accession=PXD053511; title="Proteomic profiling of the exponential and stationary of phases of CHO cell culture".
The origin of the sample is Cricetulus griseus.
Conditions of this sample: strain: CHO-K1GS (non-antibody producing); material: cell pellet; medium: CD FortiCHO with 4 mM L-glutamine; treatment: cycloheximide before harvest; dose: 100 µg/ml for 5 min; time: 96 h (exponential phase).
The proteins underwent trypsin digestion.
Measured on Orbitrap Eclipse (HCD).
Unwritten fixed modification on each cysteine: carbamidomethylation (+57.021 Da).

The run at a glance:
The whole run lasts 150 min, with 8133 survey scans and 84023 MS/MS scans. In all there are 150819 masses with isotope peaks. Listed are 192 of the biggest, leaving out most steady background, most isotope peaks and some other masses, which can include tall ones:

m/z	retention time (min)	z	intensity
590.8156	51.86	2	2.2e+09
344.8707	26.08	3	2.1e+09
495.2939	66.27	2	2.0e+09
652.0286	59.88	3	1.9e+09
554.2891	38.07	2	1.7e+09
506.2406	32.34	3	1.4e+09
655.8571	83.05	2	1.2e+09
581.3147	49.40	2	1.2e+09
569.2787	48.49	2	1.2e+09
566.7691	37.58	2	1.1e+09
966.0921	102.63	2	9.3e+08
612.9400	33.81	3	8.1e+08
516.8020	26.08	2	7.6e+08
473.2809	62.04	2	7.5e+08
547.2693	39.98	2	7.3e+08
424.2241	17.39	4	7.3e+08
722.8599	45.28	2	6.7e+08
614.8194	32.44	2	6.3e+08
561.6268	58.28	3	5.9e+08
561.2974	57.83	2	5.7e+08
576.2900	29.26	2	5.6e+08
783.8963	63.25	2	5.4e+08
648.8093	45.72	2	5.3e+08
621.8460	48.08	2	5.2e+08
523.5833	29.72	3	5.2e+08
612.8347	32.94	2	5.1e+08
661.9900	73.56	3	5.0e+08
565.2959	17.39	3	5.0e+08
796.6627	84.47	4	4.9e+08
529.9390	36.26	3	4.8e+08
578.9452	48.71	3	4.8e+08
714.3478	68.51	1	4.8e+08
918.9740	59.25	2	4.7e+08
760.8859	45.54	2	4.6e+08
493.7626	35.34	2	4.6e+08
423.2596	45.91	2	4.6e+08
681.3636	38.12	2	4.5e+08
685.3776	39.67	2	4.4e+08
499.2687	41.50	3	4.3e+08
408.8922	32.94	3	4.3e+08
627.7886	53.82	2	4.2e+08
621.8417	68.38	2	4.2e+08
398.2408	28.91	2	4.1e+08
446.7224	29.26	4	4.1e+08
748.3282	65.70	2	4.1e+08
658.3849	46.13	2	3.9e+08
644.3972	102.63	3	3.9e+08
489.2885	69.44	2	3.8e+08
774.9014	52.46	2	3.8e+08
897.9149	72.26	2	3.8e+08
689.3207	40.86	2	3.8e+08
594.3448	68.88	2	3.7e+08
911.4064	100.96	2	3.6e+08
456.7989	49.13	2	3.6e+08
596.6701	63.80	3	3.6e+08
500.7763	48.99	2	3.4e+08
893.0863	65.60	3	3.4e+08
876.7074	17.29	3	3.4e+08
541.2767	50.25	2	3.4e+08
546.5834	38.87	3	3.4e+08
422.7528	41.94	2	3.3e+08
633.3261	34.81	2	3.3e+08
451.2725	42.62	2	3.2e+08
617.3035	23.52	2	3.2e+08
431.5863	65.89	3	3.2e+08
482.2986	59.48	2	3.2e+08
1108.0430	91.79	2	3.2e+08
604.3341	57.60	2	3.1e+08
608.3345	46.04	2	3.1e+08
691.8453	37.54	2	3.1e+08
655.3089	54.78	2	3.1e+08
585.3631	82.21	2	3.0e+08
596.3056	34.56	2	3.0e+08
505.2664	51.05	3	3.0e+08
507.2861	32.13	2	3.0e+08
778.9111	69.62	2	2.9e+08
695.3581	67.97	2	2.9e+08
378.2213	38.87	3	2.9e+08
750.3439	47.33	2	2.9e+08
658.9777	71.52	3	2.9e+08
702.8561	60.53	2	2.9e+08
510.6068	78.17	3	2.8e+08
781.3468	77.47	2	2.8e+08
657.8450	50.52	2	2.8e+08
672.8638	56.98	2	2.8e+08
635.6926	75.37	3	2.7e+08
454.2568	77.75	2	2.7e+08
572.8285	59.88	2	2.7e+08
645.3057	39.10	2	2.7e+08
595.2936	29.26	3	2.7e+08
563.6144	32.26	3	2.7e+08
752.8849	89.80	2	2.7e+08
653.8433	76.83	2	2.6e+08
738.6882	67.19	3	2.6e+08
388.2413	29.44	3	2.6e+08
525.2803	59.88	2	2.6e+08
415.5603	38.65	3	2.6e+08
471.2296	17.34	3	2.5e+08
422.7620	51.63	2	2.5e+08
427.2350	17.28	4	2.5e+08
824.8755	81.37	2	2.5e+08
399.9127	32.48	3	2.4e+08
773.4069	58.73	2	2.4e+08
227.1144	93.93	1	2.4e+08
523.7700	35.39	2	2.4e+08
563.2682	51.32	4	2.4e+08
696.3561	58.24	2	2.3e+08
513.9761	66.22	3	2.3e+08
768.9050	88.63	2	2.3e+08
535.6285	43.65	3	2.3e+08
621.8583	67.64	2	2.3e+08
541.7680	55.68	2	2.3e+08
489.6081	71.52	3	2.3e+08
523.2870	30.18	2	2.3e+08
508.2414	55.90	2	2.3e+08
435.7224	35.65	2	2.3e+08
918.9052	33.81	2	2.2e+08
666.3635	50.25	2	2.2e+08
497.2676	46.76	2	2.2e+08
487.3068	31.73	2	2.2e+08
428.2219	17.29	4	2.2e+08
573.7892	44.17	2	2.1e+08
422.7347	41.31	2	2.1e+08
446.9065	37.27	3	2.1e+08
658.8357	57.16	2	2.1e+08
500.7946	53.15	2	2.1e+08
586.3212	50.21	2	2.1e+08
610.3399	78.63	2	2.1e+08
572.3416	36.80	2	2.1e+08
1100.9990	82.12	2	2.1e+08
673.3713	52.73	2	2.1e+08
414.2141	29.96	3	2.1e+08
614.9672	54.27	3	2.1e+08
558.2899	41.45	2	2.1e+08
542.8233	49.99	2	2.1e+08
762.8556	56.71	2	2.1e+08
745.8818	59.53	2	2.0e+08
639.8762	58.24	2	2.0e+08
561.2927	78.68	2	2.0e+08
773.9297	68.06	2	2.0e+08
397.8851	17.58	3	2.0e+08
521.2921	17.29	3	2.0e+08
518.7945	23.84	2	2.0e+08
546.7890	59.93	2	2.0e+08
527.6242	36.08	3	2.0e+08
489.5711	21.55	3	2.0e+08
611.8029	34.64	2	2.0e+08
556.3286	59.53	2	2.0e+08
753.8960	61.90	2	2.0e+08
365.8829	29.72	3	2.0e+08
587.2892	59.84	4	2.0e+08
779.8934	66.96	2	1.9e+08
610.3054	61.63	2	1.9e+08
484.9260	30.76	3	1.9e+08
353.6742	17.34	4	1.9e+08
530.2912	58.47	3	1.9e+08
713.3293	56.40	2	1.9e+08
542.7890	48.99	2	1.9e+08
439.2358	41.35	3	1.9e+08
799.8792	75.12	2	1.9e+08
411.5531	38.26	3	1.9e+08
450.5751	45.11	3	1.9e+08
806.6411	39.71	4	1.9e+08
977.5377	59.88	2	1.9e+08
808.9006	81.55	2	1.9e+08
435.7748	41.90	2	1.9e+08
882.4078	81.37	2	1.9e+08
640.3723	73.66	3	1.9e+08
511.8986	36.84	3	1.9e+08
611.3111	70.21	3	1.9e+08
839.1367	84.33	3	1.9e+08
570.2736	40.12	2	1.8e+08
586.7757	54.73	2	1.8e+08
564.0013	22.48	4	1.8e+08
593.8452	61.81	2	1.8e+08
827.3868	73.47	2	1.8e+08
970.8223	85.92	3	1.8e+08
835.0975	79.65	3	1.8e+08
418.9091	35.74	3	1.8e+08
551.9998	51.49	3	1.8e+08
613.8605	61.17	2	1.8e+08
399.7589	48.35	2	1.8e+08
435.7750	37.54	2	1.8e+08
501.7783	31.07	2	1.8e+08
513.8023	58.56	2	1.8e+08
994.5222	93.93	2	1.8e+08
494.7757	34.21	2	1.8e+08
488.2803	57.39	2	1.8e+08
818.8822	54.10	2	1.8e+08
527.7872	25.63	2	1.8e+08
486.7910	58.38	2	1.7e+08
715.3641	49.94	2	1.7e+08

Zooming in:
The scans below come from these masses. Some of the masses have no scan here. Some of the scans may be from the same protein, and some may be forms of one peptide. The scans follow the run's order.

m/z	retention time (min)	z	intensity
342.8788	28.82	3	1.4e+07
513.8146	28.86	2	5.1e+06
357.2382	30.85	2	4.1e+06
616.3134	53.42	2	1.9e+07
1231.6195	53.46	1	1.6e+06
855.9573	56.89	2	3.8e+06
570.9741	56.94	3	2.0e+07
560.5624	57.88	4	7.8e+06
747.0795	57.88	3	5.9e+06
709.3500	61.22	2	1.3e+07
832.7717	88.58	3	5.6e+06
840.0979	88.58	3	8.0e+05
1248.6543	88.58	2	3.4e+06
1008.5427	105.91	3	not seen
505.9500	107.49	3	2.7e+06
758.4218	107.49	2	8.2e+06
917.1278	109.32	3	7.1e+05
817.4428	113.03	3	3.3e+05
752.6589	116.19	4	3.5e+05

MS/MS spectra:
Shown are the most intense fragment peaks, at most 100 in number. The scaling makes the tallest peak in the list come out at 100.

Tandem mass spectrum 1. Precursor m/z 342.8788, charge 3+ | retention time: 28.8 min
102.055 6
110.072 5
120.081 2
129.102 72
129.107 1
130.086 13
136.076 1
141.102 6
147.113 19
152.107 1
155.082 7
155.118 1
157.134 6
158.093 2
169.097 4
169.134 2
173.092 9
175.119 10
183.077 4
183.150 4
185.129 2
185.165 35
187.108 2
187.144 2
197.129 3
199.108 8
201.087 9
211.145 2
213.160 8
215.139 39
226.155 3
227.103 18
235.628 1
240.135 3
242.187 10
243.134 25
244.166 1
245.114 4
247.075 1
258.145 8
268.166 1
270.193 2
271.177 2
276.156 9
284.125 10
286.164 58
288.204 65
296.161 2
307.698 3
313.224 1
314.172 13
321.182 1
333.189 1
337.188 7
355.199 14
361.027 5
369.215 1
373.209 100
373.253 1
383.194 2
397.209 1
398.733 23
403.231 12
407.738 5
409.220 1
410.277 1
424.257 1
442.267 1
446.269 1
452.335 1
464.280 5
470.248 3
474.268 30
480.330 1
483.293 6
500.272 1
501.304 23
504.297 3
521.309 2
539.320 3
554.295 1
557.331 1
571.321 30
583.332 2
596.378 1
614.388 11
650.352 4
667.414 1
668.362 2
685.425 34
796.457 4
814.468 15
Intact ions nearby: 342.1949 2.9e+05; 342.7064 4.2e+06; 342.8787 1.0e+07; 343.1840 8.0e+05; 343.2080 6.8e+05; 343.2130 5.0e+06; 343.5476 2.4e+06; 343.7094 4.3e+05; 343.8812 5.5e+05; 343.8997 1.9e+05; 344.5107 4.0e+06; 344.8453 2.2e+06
ID: VLEALKPEK
How sure: 0.99
Runners-up: none in contention
Peaks accounted for:
- 102.055: imm(E)
- 129.102: y1-H2O
- 130.086: y1-NH3
- 147.113: y1
- 185.165: a2
- 187.108: y3++
- 213.160: b2
- 258.145: y2-H2O
- 276.156: y2
- 296.161: int LEA-H2O
- 307.698: y5++
- 313.224: int ALK
- 314.172: int LEA
- 355.199: y3-H2O
- 373.209: y3
- 398.733: y7-H2O++
- 407.738: y7++
- 410.277: int ALKP
- 442.267: int EALK
- 464.280: y8++
- 483.293: y4-H2O
- 501.304: y4
- 596.378: y5-H2O
- 614.388: y5
- 667.414: y6-H2O
- 685.425: y6
- 796.457: y7-H2O
- 814.468: y7

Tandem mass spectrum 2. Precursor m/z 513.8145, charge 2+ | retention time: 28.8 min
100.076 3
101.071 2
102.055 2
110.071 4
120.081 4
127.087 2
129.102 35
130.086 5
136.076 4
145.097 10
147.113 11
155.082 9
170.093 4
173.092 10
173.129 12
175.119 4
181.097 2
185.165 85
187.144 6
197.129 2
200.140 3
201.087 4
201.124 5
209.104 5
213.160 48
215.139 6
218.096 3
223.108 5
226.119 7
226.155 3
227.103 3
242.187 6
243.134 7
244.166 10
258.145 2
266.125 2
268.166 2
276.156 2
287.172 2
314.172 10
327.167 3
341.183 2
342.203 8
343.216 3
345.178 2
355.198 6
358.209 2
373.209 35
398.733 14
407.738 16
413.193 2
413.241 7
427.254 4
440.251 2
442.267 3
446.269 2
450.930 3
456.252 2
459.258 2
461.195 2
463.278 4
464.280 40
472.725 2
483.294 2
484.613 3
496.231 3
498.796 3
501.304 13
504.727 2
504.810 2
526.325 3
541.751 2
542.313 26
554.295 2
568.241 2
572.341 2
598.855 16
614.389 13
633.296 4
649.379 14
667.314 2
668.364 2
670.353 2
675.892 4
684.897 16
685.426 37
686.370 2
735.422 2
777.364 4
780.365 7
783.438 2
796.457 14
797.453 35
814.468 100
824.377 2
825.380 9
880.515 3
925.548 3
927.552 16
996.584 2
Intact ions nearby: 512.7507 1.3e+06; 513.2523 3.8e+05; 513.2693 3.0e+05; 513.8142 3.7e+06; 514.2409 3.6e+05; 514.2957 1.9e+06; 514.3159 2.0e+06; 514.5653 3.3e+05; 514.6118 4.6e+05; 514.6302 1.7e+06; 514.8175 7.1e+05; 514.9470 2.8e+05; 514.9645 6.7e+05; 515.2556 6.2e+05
Same neutral mass as scan 1, at another charge and at about the same time. Recurring here: that scan's y2, y3, y4, y5, y6, y7, y7++ and y8++.
ID: VLEALKPEK
How sure: 0.99
Runners-up: none in contention
Peaks accounted for:
- 102.055: imm(E)
- 129.102: y1-H2O
- 130.086: y1-NH3
- 147.113: y1
- 185.165: a2
- 201.087: int EA
- 213.160: b2
- 215.139: int LE-CO
- 226.155: int KP
- 227.103: int PE
- 242.187: int LK
- 243.134: int LE
- 258.145: y2-H2O
- 276.156: y2
- 314.172: int LEA
- 342.203: b3
- 343.216: y6++
- 355.198: y3-H2O
- 373.209: y3
- 398.733: y7-H2O++
- 407.738: y7++
- 413.241: b4
- 427.254: int LEAL
- 442.267: int EALK
- 464.280: y8++
- 483.294: y4-H2O
- 501.304: y4
- 504.810: parent-H2O++
- 526.325: b5
- 614.389: y5
- 685.426: y6
- 796.457: y7-H2O
- 814.468: y7
- 880.515: b8
- 927.552: y8
Probably co-isolated: ATATISAKPQITNPK (3+), giving b2 173.092, y2 244.166, b4 345.178, y3 358.209, y4 459.258, y5 572.341, y7 797.453, y8 925.548, y9 996.584

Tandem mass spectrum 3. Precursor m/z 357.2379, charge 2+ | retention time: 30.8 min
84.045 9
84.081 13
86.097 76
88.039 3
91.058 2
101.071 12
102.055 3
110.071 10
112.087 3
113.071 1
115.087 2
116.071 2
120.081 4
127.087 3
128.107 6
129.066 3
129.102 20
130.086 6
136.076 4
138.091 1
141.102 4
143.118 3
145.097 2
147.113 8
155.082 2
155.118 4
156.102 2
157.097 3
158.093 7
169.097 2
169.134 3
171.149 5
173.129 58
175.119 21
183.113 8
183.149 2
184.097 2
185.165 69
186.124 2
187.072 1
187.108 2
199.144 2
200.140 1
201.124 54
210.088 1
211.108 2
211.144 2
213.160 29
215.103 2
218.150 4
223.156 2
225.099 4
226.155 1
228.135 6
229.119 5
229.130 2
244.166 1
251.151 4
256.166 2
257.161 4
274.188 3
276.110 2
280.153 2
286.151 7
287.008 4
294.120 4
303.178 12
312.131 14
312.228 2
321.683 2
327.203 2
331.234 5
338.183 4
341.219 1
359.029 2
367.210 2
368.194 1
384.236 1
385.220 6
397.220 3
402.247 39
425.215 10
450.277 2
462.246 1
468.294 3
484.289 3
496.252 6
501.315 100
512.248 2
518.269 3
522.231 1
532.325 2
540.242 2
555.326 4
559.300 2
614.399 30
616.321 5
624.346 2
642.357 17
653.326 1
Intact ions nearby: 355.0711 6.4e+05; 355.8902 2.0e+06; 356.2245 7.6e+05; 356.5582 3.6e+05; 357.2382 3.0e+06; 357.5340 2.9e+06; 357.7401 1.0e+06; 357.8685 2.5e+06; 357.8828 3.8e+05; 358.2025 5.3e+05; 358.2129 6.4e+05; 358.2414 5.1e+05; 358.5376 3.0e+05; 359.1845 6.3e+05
ID: VLVVGAR
How sure: 0.99
Runners-up: none in contention
Peaks accounted for:
- 86.097: imm(L/I)
- 101.071: int GA-CO
- 112.087: imm(R-NH3)
- 129.066: int GA
- 129.102: int VG-CO
- 157.097: int VG
- 158.093: y1-NH3
- 171.149: int VV-CO
- 175.119: y1
- 185.165: a2
- 199.144: int VV
- 213.160: b2
- 228.135: int VGA
- 229.130: y2-NH3
- 256.166: int VVG
- 286.151: y3-NH3
- 303.178: y3
- 312.228: b3
- 327.203: int VVGA
- 384.236: y4-H2O
- 385.220: y4-NH3
- 402.247: y4
- 484.289: y5-NH3
- 501.315: y5
- 614.399: y6
Probably co-isolated: TVDLSSHLAK (3+), giving y1 147.113, b2 201.124, y2 218.150, y3 331.234, y4 468.294, y5 555.326, y6 642.357

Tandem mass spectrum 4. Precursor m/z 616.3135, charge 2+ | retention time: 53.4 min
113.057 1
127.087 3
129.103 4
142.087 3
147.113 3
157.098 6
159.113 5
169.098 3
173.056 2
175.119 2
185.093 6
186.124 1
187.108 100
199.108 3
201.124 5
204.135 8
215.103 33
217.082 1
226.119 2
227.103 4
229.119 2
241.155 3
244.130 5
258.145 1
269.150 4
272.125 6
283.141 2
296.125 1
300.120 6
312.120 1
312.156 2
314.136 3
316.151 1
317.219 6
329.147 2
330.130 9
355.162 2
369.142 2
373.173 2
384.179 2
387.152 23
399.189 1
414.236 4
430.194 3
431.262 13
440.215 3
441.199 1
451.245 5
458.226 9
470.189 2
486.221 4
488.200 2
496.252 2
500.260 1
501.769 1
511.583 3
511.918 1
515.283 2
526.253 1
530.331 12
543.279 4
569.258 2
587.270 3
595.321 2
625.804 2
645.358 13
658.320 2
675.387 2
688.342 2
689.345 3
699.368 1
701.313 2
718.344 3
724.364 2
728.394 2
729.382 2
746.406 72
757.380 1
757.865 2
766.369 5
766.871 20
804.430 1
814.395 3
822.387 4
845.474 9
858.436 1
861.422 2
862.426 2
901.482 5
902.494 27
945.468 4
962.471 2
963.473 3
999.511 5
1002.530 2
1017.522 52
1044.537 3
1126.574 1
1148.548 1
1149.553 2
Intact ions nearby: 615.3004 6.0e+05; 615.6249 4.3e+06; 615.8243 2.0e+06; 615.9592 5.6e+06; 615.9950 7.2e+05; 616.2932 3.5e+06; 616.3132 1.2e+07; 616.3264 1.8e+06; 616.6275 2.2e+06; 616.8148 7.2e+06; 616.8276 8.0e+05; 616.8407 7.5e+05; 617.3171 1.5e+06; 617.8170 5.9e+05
ID: DVDGVTDVNLGK
How sure: 0.99
Runners-up: none in contention
Peaks accounted for:
- 129.103: y1-H2O
- 147.113: y1
- 157.098: int GV
- 173.056: int DG
- 186.124: y2-H2O
- 187.108: a2
- 201.124: int VT
- 204.135: y2
- 215.103: b2
- 217.082: int TD
- 258.145: int GVT
- 272.125: int VDG
- 312.120: b3-H2O
- 316.151: int VTD
- 317.219: y3
- 329.147: int DVN
- 330.130: b3
- 369.142: b4-H2O
- 373.173: int DGVT
- 387.152: b4
- 414.236: y4-NH3
- 430.194: int TDVN
- 431.262: y4
- 458.226: a5
- 486.221: b5
- 500.260: y10-H2O++
- 530.331: y5
- 569.258: b6-H2O
- 587.270: b6
- 645.358: y6
- 728.394: y7-H2O
- 729.382: y7-NH3
- 746.406: y7
- 845.474: y8
- 902.494: y9
- 999.511: y10-H2O
- 1017.522: y10
Probably co-isolated: SPEPGQTWTHEVFSSR (3+), giving y1 175.119, b2 185.093, b3 314.136, y4 496.252, y5 595.321, y6 724.364, y7 861.422, y8 962.471, y9 1148.548

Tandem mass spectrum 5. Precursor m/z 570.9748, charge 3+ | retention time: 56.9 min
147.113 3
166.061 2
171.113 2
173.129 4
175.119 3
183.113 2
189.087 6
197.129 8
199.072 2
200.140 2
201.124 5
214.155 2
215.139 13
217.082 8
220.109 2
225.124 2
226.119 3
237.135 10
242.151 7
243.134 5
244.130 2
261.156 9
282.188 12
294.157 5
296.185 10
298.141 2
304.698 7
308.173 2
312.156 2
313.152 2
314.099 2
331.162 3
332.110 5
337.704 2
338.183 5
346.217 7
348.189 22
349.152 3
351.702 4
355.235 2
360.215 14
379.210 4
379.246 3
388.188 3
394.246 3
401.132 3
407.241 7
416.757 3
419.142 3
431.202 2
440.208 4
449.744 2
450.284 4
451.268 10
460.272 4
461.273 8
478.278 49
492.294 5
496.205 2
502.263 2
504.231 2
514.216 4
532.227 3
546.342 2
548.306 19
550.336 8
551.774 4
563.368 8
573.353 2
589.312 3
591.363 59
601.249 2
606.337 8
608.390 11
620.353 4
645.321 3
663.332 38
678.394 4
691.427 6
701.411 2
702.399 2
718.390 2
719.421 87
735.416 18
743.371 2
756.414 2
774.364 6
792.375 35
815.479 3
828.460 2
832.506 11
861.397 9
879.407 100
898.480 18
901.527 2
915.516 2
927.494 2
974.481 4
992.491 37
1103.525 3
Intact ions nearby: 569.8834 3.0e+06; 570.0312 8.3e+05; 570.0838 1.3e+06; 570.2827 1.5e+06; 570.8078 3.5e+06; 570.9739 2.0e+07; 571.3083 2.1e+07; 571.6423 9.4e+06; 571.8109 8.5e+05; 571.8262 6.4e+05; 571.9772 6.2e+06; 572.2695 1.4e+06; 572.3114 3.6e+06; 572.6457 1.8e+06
ID: VHGLALQISEDSLSNK
How sure: 0.99
Runners-up: none in contention
Peaks accounted for:
- 147.113: y1
- 171.113: int GL
- 173.129: int IS-CO
- 183.113: int IS-H2O
- 189.087: int SE-CO
- 199.072: int SE-H2O
- 201.124: int IS
- 214.155: int LQ-CO
- 217.082: int SE
- 237.135: b2
- 242.151: int LQ
- 244.130: y2-NH3
- 261.156: y2
- 294.157: b3
- 296.185: b6++
- 308.173: int HGL
- 314.099: int SED-H2O
- 331.162: y3-NH3
- 332.110: int SED
- 348.189: y3
- 351.702: b7-NH3++
- 355.235: int LQI
- 360.215: b7++
- 379.210: int HGLA
- 379.246: a4
- 407.241: b4
- 416.757: b8++
- 419.142: int SEDS
- 431.202: y8-H2O++
- 440.208: y8++
- 450.284: a5
- 451.268: b9-H2O++
- 460.272: b9++
- 461.273: y4
- 478.278: b5
- 548.306: y5
- 551.774: y10-H2O++
- 563.368: a6
- 573.353: b6-H2O
- 591.363: b6
- 645.321: y6-H2O
- 663.332: y6
- 691.427: a7
- 701.411: b7-H2O
- 702.399: b7-NH3
- 719.421: b7
- 774.364: y7-H2O
- 792.375: y7
- 815.479: b8-NH3
- 832.506: b8
- 861.397: y8-H2O
- 879.407: y8
- 901.527: b9-H2O
- 974.481: y9-H2O
- 992.491: y9
- 1103.525: y10-NH3
Probably co-isolated: ELYGQVLYR (2+), giving y1 175.119, b2 243.134, y2 338.183, y4 550.336, y5 678.394, y6 735.416, y7 898.480

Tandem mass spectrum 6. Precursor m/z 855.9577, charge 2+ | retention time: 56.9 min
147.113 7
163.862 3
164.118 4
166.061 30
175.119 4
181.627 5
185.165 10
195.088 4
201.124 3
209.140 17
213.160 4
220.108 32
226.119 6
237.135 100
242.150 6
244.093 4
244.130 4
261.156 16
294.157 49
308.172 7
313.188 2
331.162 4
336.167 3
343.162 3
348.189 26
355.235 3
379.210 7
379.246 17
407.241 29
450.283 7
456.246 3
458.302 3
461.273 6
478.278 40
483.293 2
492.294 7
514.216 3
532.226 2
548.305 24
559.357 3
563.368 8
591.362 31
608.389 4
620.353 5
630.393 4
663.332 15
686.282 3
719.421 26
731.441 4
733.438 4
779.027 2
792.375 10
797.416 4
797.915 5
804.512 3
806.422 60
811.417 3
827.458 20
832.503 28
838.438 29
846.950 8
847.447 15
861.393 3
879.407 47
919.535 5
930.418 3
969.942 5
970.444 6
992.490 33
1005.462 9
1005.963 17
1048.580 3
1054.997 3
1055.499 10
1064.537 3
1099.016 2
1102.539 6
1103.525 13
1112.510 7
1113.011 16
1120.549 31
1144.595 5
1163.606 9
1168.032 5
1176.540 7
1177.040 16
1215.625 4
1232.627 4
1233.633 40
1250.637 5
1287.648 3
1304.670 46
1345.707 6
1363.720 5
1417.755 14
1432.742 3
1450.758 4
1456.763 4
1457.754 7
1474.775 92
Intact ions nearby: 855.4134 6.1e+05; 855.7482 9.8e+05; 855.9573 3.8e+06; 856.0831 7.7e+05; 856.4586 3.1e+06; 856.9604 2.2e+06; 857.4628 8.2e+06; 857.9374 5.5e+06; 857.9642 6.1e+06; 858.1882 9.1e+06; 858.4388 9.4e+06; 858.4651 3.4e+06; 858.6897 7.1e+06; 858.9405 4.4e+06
Same neutral mass as scan 5, in a different charge state and at about the same time. Recurring here: that scan's y2, y3, y4, y5, y6, y7, y8 and y9.
ID: VHGLALQISEDSLSNK
How sure: 0.99
Runners-up: none in contention
Peaks accounted for:
- 147.113: y1
- 195.088: int HG
- 201.124: int IS
- 209.140: a2
- 237.135: b2
- 242.150: int LQ
- 244.130: y2-NH3
- 261.156: y2
- 294.157: b3
- 308.172: int HGL
- 313.188: int ALQ
- 331.162: y3-NH3
- 348.189: y3
- 355.235: int LQI
- 379.210: int HGLA
- 379.246: a4
- 407.241: b4
- 450.283: a5
- 461.273: y4
- 478.278: b5
- 548.305: y5
- 563.368: a6
- 591.362: b6
- 663.332: y6
- 719.421: b7
- 792.375: y7
- 797.416: y15-H2O++
- 797.915: y15-NH3++
- 804.512: a8
- 806.422: y15++
- 832.503: b8
- 846.950: parent-H2O++
- 847.447: parent-NH3++
- 861.393: y8-H2O
- 879.407: y8
- 919.535: b9
- 992.490: y9
- 1048.580: b10
- 1102.539: y10-H2O
- 1103.525: y10-NH3
- 1120.549: y10
- 1163.606: b11
- 1215.625: y11-H2O
- 1232.627: b12-H2O
- 1233.633: y11
- 1250.637: b12
- 1287.648: y12-NH3
- 1304.670: y12
- 1345.707: b13-H2O
- 1363.720: b13
- 1417.755: y13
- 1432.742: b14-H2O
- 1450.758: b14
- 1456.763: y14-H2O
- 1457.754: y14-NH3
- 1474.775: y14

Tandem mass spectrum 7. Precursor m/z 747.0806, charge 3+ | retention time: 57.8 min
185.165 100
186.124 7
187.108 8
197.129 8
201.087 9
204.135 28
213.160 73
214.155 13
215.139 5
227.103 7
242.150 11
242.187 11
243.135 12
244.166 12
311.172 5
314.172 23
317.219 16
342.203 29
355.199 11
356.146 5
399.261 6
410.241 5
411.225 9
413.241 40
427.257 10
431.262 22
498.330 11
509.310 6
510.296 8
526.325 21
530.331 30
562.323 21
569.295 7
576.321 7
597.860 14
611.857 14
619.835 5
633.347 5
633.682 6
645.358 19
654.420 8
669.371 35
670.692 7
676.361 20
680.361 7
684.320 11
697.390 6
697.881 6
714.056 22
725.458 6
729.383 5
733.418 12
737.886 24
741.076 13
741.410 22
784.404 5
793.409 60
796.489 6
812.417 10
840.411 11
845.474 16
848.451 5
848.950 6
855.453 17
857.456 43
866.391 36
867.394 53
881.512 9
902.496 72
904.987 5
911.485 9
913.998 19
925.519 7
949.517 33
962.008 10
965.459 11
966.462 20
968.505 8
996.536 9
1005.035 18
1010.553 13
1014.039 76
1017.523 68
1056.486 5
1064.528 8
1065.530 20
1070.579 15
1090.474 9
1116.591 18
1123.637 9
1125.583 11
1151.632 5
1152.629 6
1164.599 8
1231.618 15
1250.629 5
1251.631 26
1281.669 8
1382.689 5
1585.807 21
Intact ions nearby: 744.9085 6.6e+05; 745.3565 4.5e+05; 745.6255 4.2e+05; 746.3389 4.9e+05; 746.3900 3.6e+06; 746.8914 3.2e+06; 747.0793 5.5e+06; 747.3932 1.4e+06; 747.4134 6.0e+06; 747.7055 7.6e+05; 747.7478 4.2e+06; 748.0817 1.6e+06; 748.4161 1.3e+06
Against scan 4, this peptide measures about 1007.61 Da heavier. Shared peaks include scan 4's y2, y3, y4, y5, y6, y8, y9 and y10.
ID: VLEALKPEKDVDGVTDVNLGK
How sure: 0.99
Runners-up: none in contention
Peaks accounted for:
- 185.165: a2
- 186.124: y2-H2O
- 187.108: y2-NH3
- 201.087: int EA
- 204.135: y2
- 213.160: b2
- 215.139: int LE-CO
- 227.103: int PE
- 242.187: int LK
- 243.135: int LE
- 314.172: int LEA
- 317.219: y3
- 342.203: b3
- 355.199: int KPE
- 413.241: b4
- 427.257: int LEAL
- 431.262: y4
- 498.330: a5
- 526.325: b5
- 530.331: y5
- 562.323: b10++
- 569.295: int PEKDV
- 611.857: b11++
- 633.347: y18+++
- 633.682: y18+++ isotope
- 645.358: y6
- 654.420: b6
- 669.371: b12++
- 676.361: y19+++
- 680.361: y13++
- 684.320: int PEKDVD
- 697.881: b13++
- 714.056: y20+++
- 729.383: y7-NH3
- 741.076: parent-H2O+++
- 741.410: parent-NH3+++
- 784.404: y15-H2O++
- 793.409: y15++
- 845.474: y8
- 848.451: y16-H2O++
- 848.950: y16-NH3++
- 855.453: b16++
- 857.456: y16++
- 902.496: y9
- 904.987: b17++
- 913.998: y17++
- 949.517: y18++
- 962.008: b18++
- 1005.035: y19-H2O++
- 1014.039: y19++
- 1017.523: y10
- 1070.579: y20++
- 1116.591: y11
- 1123.637: b10
- 1231.618: y12
- 1585.807: y15
Probably co-isolated: QLSVVVPSYNEEK (2+), giving b2 242.150, y7 866.391, y8 965.459, y9 1064.528, y11 1250.629

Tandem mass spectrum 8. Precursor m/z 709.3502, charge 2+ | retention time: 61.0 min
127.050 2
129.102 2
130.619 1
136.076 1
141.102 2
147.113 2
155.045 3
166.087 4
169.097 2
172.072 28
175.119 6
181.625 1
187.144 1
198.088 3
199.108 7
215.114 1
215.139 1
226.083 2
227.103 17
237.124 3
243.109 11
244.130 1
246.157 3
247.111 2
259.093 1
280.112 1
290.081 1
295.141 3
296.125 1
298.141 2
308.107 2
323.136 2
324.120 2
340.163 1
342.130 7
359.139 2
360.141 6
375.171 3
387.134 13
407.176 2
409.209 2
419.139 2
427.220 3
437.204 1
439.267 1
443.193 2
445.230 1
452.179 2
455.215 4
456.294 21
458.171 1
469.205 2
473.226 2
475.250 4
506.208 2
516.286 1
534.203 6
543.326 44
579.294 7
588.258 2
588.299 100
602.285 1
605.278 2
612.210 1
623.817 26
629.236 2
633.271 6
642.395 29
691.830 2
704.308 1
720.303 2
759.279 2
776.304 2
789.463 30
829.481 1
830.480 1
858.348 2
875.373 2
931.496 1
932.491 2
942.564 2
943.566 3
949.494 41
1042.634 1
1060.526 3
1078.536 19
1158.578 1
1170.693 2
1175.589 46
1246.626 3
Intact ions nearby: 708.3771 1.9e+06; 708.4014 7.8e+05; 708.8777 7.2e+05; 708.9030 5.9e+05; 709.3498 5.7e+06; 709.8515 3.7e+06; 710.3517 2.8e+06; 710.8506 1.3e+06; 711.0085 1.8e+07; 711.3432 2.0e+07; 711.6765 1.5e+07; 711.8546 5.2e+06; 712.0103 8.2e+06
ID: GNAPECFVSPLAR
How sure: 0.99
Runners-up: none in contention
Peaks accounted for:
- 141.102: int AP-CO
- 155.045: b2-NH3
- 169.097: int AP
- 172.072: b2
- 175.119: y1
- 199.108: int PE-CO
- 215.114: a3
- 226.083: b3-NH3
- 227.103: int PE
- 243.109: b3
- 246.157: y2
- 280.112: int CF-CO
- 290.081: int EC
- 298.141: int APE
- 308.107: int CF
- 323.136: b4-NH3
- 340.163: b4
- 387.134: int PEC
- 407.176: int CFV
- 439.267: y4-NH3
- 452.179: b5-NH3
- 456.294: y4
- 458.171: int APEC
- 469.205: b5
- 475.250: y8++
- 534.203: int PECF
- 543.326: y5
- 579.294: y10-H2O++
- 588.299: y10++
- 612.210: b6-NH3
- 623.817: y11++
- 629.236: b6
- 633.271: int PECFV
- 642.395: y6
- 720.303: int PECFVS
- 759.279: b7-NH3
- 776.304: b7
- 789.463: y7
- 858.348: b8-NH3
- 875.373: b8
- 949.494: y8
- 1060.526: y9-H2O
- 1078.536: y9
- 1175.589: y10
- 1246.626: y11

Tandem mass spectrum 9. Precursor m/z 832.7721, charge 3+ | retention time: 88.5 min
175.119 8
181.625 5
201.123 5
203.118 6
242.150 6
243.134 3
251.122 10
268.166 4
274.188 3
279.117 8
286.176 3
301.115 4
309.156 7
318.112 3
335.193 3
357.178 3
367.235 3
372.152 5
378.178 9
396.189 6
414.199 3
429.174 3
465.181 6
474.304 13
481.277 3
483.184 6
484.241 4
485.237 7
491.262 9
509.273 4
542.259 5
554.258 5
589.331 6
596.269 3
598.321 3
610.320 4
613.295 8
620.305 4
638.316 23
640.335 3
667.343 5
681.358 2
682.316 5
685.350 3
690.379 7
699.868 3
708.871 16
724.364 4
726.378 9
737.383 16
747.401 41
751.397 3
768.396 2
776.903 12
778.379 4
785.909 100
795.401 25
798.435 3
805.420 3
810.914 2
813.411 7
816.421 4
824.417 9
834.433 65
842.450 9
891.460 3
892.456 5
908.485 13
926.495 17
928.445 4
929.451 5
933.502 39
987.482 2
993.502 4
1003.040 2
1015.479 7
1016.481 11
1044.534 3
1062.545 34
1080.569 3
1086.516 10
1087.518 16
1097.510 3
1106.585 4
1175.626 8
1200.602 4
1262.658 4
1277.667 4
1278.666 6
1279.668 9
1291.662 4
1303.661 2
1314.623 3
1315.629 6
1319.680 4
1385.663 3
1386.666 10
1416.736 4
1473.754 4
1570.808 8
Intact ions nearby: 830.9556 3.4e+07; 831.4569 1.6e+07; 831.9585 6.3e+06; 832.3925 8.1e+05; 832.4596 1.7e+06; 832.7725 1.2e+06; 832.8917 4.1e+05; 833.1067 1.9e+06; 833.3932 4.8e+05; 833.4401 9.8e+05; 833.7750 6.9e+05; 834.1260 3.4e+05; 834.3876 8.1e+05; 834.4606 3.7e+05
ID: LQDGQALSIPGPGSLEVSGTDSIVR
How sure: 0.99
Runners-up: none in contention
Peaks accounted for:
- 175.119: y1
- 201.123: int LS
- 242.150: b2
- 243.134: int LE
- 268.166: int IPG
- 274.188: y2
- 301.115: int QDG
- 309.156: int PGPG
- 357.178: b3
- 372.152: int DGQA
- 396.189: b4-H2O
- 414.199: b4
- 429.174: int QDGQ
- 474.304: y4
- 484.241: int PGSLE
- 509.273: int PGPGSL
- 542.259: b5
- 589.331: y5
- 596.269: b6-NH3
- 613.295: b6
- 690.379: y6
- 699.868: y14-H2O++
- 708.871: y14++
- 726.378: b7
- 737.383: y15++
- 747.401: y7
- 776.903: y16-H2O++
- 785.909: y16++
- 795.401: b8-H2O
- 813.411: b8
- 816.421: y8-H2O
- 834.433: y8
- 842.450: y17++
- 908.485: b9-H2O
- 926.495: b9
- 933.502: y9
- 1044.534: y10-H2O
- 1062.545: y10
- 1080.569: b11
- 1175.626: y11
- 1262.658: y12
- 1303.661: b14-H2O
- 1319.680: y13
- 1416.736: y14
- 1473.754: y15
- 1570.808: y16
Probably co-isolated: FMADIASGMEYLSTK (2+), giving b2 279.117, y3 335.193, b4 465.181, y8 928.445, y9 1015.479, y10 1086.516, y12 1314.623, y13 1385.663

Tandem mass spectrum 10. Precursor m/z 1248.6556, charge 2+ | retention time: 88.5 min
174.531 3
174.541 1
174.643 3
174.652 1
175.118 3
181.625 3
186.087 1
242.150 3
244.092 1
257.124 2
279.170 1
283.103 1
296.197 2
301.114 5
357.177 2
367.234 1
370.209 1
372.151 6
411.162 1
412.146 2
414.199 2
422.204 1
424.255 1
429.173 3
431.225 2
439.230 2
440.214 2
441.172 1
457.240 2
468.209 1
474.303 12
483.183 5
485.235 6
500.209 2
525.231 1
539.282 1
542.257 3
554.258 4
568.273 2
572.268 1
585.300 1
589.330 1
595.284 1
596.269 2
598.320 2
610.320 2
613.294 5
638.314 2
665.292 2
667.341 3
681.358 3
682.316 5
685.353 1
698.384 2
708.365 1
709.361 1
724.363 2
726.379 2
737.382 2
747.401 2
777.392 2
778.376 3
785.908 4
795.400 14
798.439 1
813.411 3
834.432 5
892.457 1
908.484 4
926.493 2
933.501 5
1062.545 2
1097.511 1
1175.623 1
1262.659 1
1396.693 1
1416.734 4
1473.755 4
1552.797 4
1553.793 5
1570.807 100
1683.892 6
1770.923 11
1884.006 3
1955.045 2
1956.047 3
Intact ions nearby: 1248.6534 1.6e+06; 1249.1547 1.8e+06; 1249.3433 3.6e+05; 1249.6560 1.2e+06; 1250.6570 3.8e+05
The same neutral mass as scan 9, at another charge and at about the same time. Shared peaks include scan 9's y10, y11, y12, y14, y15, y15++, y16 and y16++.
ID: LQDGQALSIPGPGSLEVSGTDSIVR
How sure: 0.99
Runners-up: none in contention
Peaks accounted for:
- 175.118: y1
- 186.087: int GQ
- 242.150: b2
- 244.092: int QD
- 257.124: int GQA
- 301.114: int QDG
- 357.177: b3
- 370.209: int GQAL
- 372.151: int DGQA
- 414.199: b4
- 429.173: int QDGQ
- 474.303: y4
- 525.231: b5-NH3
- 542.257: b5
- 585.300: a6
- 589.330: y5
- 595.284: b6-H2O
- 596.269: b6-NH3
- 613.294: b6
- 698.384: a7
- 708.365: b7-H2O
- 726.379: b7
- 737.382: y15++
- 747.401: y7
- 777.392: y16-NH3++
- 785.908: y16++
- 795.400: b8-H2O
- 813.411: b8
- 834.432: y8
- 908.484: b9-H2O
- 926.493: b9
- 933.501: y9
- 1062.545: y10
- 1175.623: y11
- 1262.659: y12
- 1416.734: y14
- 1473.755: y15
- 1552.797: y16-H2O
- 1553.793: y16-NH3
- 1570.807: y16
- 1683.892: y17
- 1770.923: y18
- 1884.006: y19
- 1955.045: y20
- 1956.047: y20 isotope

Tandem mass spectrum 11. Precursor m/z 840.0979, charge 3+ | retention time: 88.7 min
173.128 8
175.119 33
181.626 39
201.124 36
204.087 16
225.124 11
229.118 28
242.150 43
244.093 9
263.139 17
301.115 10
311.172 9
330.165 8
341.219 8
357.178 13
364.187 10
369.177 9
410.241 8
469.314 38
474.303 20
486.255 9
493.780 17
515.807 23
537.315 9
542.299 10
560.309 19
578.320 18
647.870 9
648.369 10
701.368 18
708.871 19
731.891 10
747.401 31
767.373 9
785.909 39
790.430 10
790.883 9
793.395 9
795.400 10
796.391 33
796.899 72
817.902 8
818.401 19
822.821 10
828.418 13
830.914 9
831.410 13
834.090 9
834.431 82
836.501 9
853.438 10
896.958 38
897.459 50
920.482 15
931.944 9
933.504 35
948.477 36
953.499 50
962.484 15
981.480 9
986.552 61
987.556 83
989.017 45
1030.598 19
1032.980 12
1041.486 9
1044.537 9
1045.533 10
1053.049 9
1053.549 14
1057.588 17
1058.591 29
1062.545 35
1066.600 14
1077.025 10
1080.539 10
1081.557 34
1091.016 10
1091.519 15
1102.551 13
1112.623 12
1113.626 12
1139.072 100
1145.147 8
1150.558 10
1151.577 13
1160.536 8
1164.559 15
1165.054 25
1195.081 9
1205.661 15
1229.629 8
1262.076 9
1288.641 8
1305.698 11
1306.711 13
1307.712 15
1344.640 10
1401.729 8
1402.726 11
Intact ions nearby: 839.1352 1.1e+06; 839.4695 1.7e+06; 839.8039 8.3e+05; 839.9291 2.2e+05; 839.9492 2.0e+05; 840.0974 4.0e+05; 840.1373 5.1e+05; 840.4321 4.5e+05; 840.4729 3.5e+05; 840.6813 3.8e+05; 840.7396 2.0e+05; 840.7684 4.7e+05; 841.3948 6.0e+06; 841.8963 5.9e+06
ID: not identified

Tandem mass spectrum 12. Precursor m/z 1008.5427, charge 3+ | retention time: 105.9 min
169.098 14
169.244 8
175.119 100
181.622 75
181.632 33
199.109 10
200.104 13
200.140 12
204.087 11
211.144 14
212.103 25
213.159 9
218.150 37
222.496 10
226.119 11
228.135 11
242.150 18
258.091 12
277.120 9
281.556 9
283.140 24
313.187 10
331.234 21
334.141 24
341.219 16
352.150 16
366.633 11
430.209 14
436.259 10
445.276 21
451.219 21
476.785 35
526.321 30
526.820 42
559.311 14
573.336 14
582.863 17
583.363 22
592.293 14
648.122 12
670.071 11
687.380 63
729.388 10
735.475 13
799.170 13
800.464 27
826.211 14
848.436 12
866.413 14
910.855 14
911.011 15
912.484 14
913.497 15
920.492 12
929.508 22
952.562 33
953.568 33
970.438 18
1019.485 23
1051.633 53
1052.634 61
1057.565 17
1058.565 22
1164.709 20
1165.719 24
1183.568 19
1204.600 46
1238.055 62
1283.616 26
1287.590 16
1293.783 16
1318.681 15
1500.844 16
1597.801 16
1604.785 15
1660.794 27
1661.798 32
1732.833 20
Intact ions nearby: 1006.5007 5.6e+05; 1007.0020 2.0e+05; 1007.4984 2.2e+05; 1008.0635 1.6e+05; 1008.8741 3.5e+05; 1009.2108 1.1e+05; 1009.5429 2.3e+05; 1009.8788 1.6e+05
ID: NPAFKPILAVIQAGGDNLM(ox)QEINQNLAK
How sure: 0.99
Runners-up: none in contention
Peaks accounted for:
- 200.140: y2-H2O
- 212.103: b2
- 218.150: y2
- 283.140: b3
- 313.187: int IQA
- 331.234: y3
- 341.219: int VIQ
- 430.209: b4
- 445.276: y4
- 476.785: b9++
- 526.321: b10++
- 573.336: y5
- 582.863: b11++
- 583.363: b11++ isotope
- 687.380: y6
- 800.464: y7
- 912.484: y8-NH3
- 929.508: y8
- 952.562: b9
- 953.568: b9 isotope
- 1051.633: b10
- 1052.634: b10 isotope
- 1057.565: y9
- 1058.565: y9 isotope
- 1164.709: b11
- 1165.719: b11 isotope
- 1204.600: y10
- 1660.794: y15
- 1661.798: y15 isotope

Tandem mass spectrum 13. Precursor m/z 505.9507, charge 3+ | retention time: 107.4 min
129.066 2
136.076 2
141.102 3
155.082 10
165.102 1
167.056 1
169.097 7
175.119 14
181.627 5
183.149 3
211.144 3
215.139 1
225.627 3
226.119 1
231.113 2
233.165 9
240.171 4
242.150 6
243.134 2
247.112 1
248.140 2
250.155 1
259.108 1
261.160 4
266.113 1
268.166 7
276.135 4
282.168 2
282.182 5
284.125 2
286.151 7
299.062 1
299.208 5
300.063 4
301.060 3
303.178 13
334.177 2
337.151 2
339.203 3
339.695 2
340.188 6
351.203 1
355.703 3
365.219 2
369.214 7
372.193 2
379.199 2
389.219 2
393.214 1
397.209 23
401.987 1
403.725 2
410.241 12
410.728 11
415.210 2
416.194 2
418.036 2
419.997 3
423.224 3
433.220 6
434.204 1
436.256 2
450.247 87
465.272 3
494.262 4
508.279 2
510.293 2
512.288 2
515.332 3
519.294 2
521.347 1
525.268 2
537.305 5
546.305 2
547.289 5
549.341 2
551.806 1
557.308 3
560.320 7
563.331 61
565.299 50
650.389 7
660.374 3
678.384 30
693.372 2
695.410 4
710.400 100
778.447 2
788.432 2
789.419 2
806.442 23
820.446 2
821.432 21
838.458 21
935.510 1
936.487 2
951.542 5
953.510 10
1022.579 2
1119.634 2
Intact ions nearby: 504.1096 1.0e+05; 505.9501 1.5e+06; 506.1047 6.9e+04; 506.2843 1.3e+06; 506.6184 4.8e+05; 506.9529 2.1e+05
ID: GPLEPALQFLFQR
How sure: 0.99
Runners-up: none in contention
Peaks accounted for:
- 141.102: int PA-CO
- 155.082: b2
- 169.097: int PA
- 175.119: y1
- 183.149: int PL-CO
- 211.144: int PL
- 215.139: int LE-CO
- 225.627: y3++
- 233.165: int FL-CO
- 240.171: a3
- 242.150: int LQ
- 243.134: int LE
- 248.140: int QF-CO
- 250.155: b3-H2O
- 261.160: int FL
- 268.166: b3
- 276.135: int QF
- 282.168: y4++
- 282.182: int PAL
- 286.151: y2-NH3
- 303.178: y2
- 340.188: int PLE
- 355.703: y5++
- 369.214: a4
- 379.199: b4-H2O
- 389.219: int LQF
- 397.209: b4
- 410.241: int PALQ
- 433.220: y3-NH3
- 450.247: y3
- 494.262: b5
- 508.279: int PLEPA
- 537.305: a6
- 546.305: y4-NH3
- 547.289: b6-H2O
- 551.806: y9-NH3++
- 557.308: int PALQF
- 560.320: y9++
- 563.331: y4
- 565.299: b6
- 650.389: a7
- 660.374: b7-H2O
- 678.384: b7
- 693.372: y5-NH3
- 710.400: y5
- 778.447: a8
- 788.432: b8-H2O
- 789.419: b8-NH3
- 806.442: b8
- 821.432: y6-NH3
- 838.458: y6
- 936.487: b9-NH3
- 951.542: y7
- 953.510: b9
- 1022.579: y8
- 1119.634: y9

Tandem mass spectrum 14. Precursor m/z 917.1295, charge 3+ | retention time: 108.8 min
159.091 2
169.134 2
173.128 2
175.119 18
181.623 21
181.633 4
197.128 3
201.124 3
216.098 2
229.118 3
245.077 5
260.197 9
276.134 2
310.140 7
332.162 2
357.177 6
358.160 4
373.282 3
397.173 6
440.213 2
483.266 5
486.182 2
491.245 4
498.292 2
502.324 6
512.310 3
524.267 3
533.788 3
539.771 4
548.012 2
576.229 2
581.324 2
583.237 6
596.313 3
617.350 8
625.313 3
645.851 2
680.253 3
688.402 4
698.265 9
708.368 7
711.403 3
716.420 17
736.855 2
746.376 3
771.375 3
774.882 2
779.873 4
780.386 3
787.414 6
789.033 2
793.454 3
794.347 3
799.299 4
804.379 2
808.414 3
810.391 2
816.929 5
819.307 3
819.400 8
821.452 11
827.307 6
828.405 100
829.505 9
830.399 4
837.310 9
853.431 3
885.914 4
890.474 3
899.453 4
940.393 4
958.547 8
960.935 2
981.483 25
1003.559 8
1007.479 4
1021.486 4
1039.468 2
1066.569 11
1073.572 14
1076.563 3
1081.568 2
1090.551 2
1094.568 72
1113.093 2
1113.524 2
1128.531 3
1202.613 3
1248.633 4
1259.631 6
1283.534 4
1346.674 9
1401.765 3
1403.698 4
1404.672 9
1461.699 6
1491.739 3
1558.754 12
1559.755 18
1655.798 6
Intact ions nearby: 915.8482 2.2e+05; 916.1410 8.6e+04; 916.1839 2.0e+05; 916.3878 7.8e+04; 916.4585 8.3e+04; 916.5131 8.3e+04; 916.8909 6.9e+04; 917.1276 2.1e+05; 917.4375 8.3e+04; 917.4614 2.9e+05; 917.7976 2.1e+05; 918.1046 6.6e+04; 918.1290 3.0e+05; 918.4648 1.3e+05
ID: AGLDITHICLPPDSGEDEIVDEILK
How sure: 0.99
Runners-up: none in contention
Peaks accounted for:
- 201.124: int LD-CO
- 229.118: int LD
- 245.077: int ED
- 260.197: y2
- 310.140: int PPD
- 357.177: b4
- 358.160: int DEI
- 373.282: y3
- 397.173: int PPDS
- 486.182: int PDSGE
- 491.245: b9++
- 502.324: y4
- 524.267: int HICL
- 583.237: int PPDSGE
- 596.313: b11++
- 617.350: y5
- 708.368: b7
- 716.420: y6
- 779.873: y14++
- 793.454: a8
- 819.400: y15-H2O++
- 821.452: b8
- 828.405: y15++
- 829.505: y7
- 958.547: y8
- 960.935: b18++
- 981.483: b9
- 1066.569: a10
- 1073.572: y9
- 1076.563: b10-H2O
- 1094.568: b10
- 1202.613: y10
- 1259.631: y11
- 1346.674: y12
- 1403.698: b13
- 1461.699: y13
- 1558.754: y14
- 1559.755: y14 isotope
- 1655.798: y15

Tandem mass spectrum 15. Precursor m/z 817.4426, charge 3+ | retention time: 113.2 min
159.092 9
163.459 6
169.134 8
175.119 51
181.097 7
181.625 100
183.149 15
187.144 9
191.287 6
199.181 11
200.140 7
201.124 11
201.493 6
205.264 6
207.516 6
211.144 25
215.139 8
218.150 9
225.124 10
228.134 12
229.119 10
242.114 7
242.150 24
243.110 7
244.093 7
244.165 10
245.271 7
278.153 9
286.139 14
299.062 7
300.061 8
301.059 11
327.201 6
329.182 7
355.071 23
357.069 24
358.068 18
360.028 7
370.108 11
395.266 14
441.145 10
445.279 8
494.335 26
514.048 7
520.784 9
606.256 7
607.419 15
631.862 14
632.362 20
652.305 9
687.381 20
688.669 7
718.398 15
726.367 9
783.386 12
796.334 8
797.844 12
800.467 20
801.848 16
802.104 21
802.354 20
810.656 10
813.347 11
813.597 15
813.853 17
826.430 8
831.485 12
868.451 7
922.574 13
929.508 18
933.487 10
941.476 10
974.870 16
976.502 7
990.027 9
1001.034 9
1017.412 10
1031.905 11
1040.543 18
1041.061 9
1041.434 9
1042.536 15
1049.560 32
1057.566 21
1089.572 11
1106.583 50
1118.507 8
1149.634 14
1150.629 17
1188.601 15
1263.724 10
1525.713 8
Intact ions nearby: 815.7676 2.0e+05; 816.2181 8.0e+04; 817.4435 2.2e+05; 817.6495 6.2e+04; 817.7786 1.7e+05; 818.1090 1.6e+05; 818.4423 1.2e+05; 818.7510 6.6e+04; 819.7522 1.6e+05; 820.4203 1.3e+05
Against scan 12, this peptide measures about 573.30 Da lighter. The peaks in common include scan 12's y2, y4, y6, y7, y8 and y9.
ID: PILAVIQAGGDNLMQEINQNLAK
How sure: 0.99
Runners-up: none in contention
Peaks accounted for:
- 183.149: a2
- 200.140: y2-H2O
- 201.124: y2-NH3
- 211.144: b2
- 218.150: y2
- 395.266: b4
- 445.279: y4
- 494.335: b5
- 607.419: b6
- 687.381: y6
- 800.467: y7
- 929.508: y8
- 1040.543: y9-NH3
- 1057.566: y9
- 1149.634: b12
- 1150.629: b12 isotope
- 1188.601: y10

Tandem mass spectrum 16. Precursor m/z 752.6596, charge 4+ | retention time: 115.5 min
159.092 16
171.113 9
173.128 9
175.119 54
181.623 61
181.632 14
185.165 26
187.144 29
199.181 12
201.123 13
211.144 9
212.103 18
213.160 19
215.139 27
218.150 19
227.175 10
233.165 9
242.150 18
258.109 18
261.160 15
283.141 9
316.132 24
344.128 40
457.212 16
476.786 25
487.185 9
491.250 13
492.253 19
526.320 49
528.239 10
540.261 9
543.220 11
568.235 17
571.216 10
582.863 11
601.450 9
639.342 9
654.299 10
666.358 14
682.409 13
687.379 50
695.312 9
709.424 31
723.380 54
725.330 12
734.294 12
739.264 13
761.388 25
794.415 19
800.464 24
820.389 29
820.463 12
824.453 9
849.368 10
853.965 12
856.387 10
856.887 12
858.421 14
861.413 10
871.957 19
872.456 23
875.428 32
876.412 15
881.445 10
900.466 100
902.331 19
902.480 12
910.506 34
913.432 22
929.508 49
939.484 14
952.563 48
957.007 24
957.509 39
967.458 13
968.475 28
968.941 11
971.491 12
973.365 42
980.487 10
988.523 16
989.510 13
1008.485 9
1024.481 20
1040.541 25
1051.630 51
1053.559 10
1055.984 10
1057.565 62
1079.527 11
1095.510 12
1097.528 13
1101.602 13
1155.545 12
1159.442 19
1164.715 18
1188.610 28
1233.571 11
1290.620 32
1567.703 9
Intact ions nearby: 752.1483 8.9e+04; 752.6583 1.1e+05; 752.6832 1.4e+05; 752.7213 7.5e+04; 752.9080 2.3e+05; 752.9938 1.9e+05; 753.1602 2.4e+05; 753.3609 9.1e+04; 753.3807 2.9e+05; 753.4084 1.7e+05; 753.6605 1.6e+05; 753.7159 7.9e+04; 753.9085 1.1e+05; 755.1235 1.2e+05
Against scan 12, this peptide measures about 16.00 Da lighter. The peaks in common include that scan's b10++, b11, b11++, y2, y6, y7, y8 and y9. Shifted by that mass: that scan's y10 to 1188.610.
ID: NPAFKPILAVIQAGGDNLMQEINQNLAK
How sure: 0.99
Runners-up: none in contention
Peaks accounted for:
- 201.123: y2-NH3
- 212.103: b2
- 218.150: y2
- 283.141: b3
- 476.786: b9++
- 526.320: b10++
- 582.863: b11++
- 682.409: b13++
- 687.379: y6
- 800.464: y7
- 853.965: b17++
- 858.421: y16++
- 910.506: b18++
- 929.508: y8
- 952.563: b9
- 1040.541: y9-NH3
- 1051.630: b10
- 1057.565: y9
- 1164.715: b11
- 1188.610: y10

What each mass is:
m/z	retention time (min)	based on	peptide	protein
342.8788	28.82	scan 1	VLEALKPEK	Mthfd1l
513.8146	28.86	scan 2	VLEALKPEK	Mthfd1l
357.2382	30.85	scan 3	VLVVGAR	Mthfd1l
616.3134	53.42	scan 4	DVDGVTDVNLGK	Mthfd1l
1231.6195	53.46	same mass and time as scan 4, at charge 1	DVDGVTDVNLGK	Mthfd1l
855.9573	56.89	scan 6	VHGLALQISEDSLSNK	Mthfd1l
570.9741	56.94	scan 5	VHGLALQISEDSLSNK	Mthfd1l
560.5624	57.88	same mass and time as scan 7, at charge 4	VLEALKPEKDVDGVTDVNLGK	Mthfd1l
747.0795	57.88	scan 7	VLEALKPEKDVDGVTDVNLGK	Mthfd1l
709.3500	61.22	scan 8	GNAPECFVSPLAR	Mthfd1l
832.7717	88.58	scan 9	LQDGQALSIPGPGSLEVSGTDSIVR	Mthfd1l
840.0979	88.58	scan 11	unknown	-
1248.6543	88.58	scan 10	LQDGQALSIPGPGSLEVSGTDSIVR	Mthfd1l
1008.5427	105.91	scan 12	NPAFKPILAVIQAGGDNLM(ox)QEINQNLAK	Mthfd1l
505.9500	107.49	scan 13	GPLEPALQFLFQR	Mthfd1l
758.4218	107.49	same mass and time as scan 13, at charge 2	GPLEPALQFLFQR	Mthfd1l
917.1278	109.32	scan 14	AGLDITHICLPPDSGEDEIVDEILK	Mthfd1l
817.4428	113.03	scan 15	PILAVIQAGGDNLMQEINQNLAK	Mthfd1l
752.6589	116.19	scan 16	NPAFKPILAVIQAGGDNLMQEINQNLAK	Mthfd1l

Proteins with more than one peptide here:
- Scans 1, 2, 3, 4, 5, 6, 7, 8, 9, 10, 12, 13, 14, 15 and 16: 11 peptides of Monofunctional C1-tetrahydrofolate synthase, mitochondrial (Mthfd1l, G3GU10). These scans cover residues 49-73, 90-117, 119-143, 150-186, 190-202 and 220-239 of its 975 residues.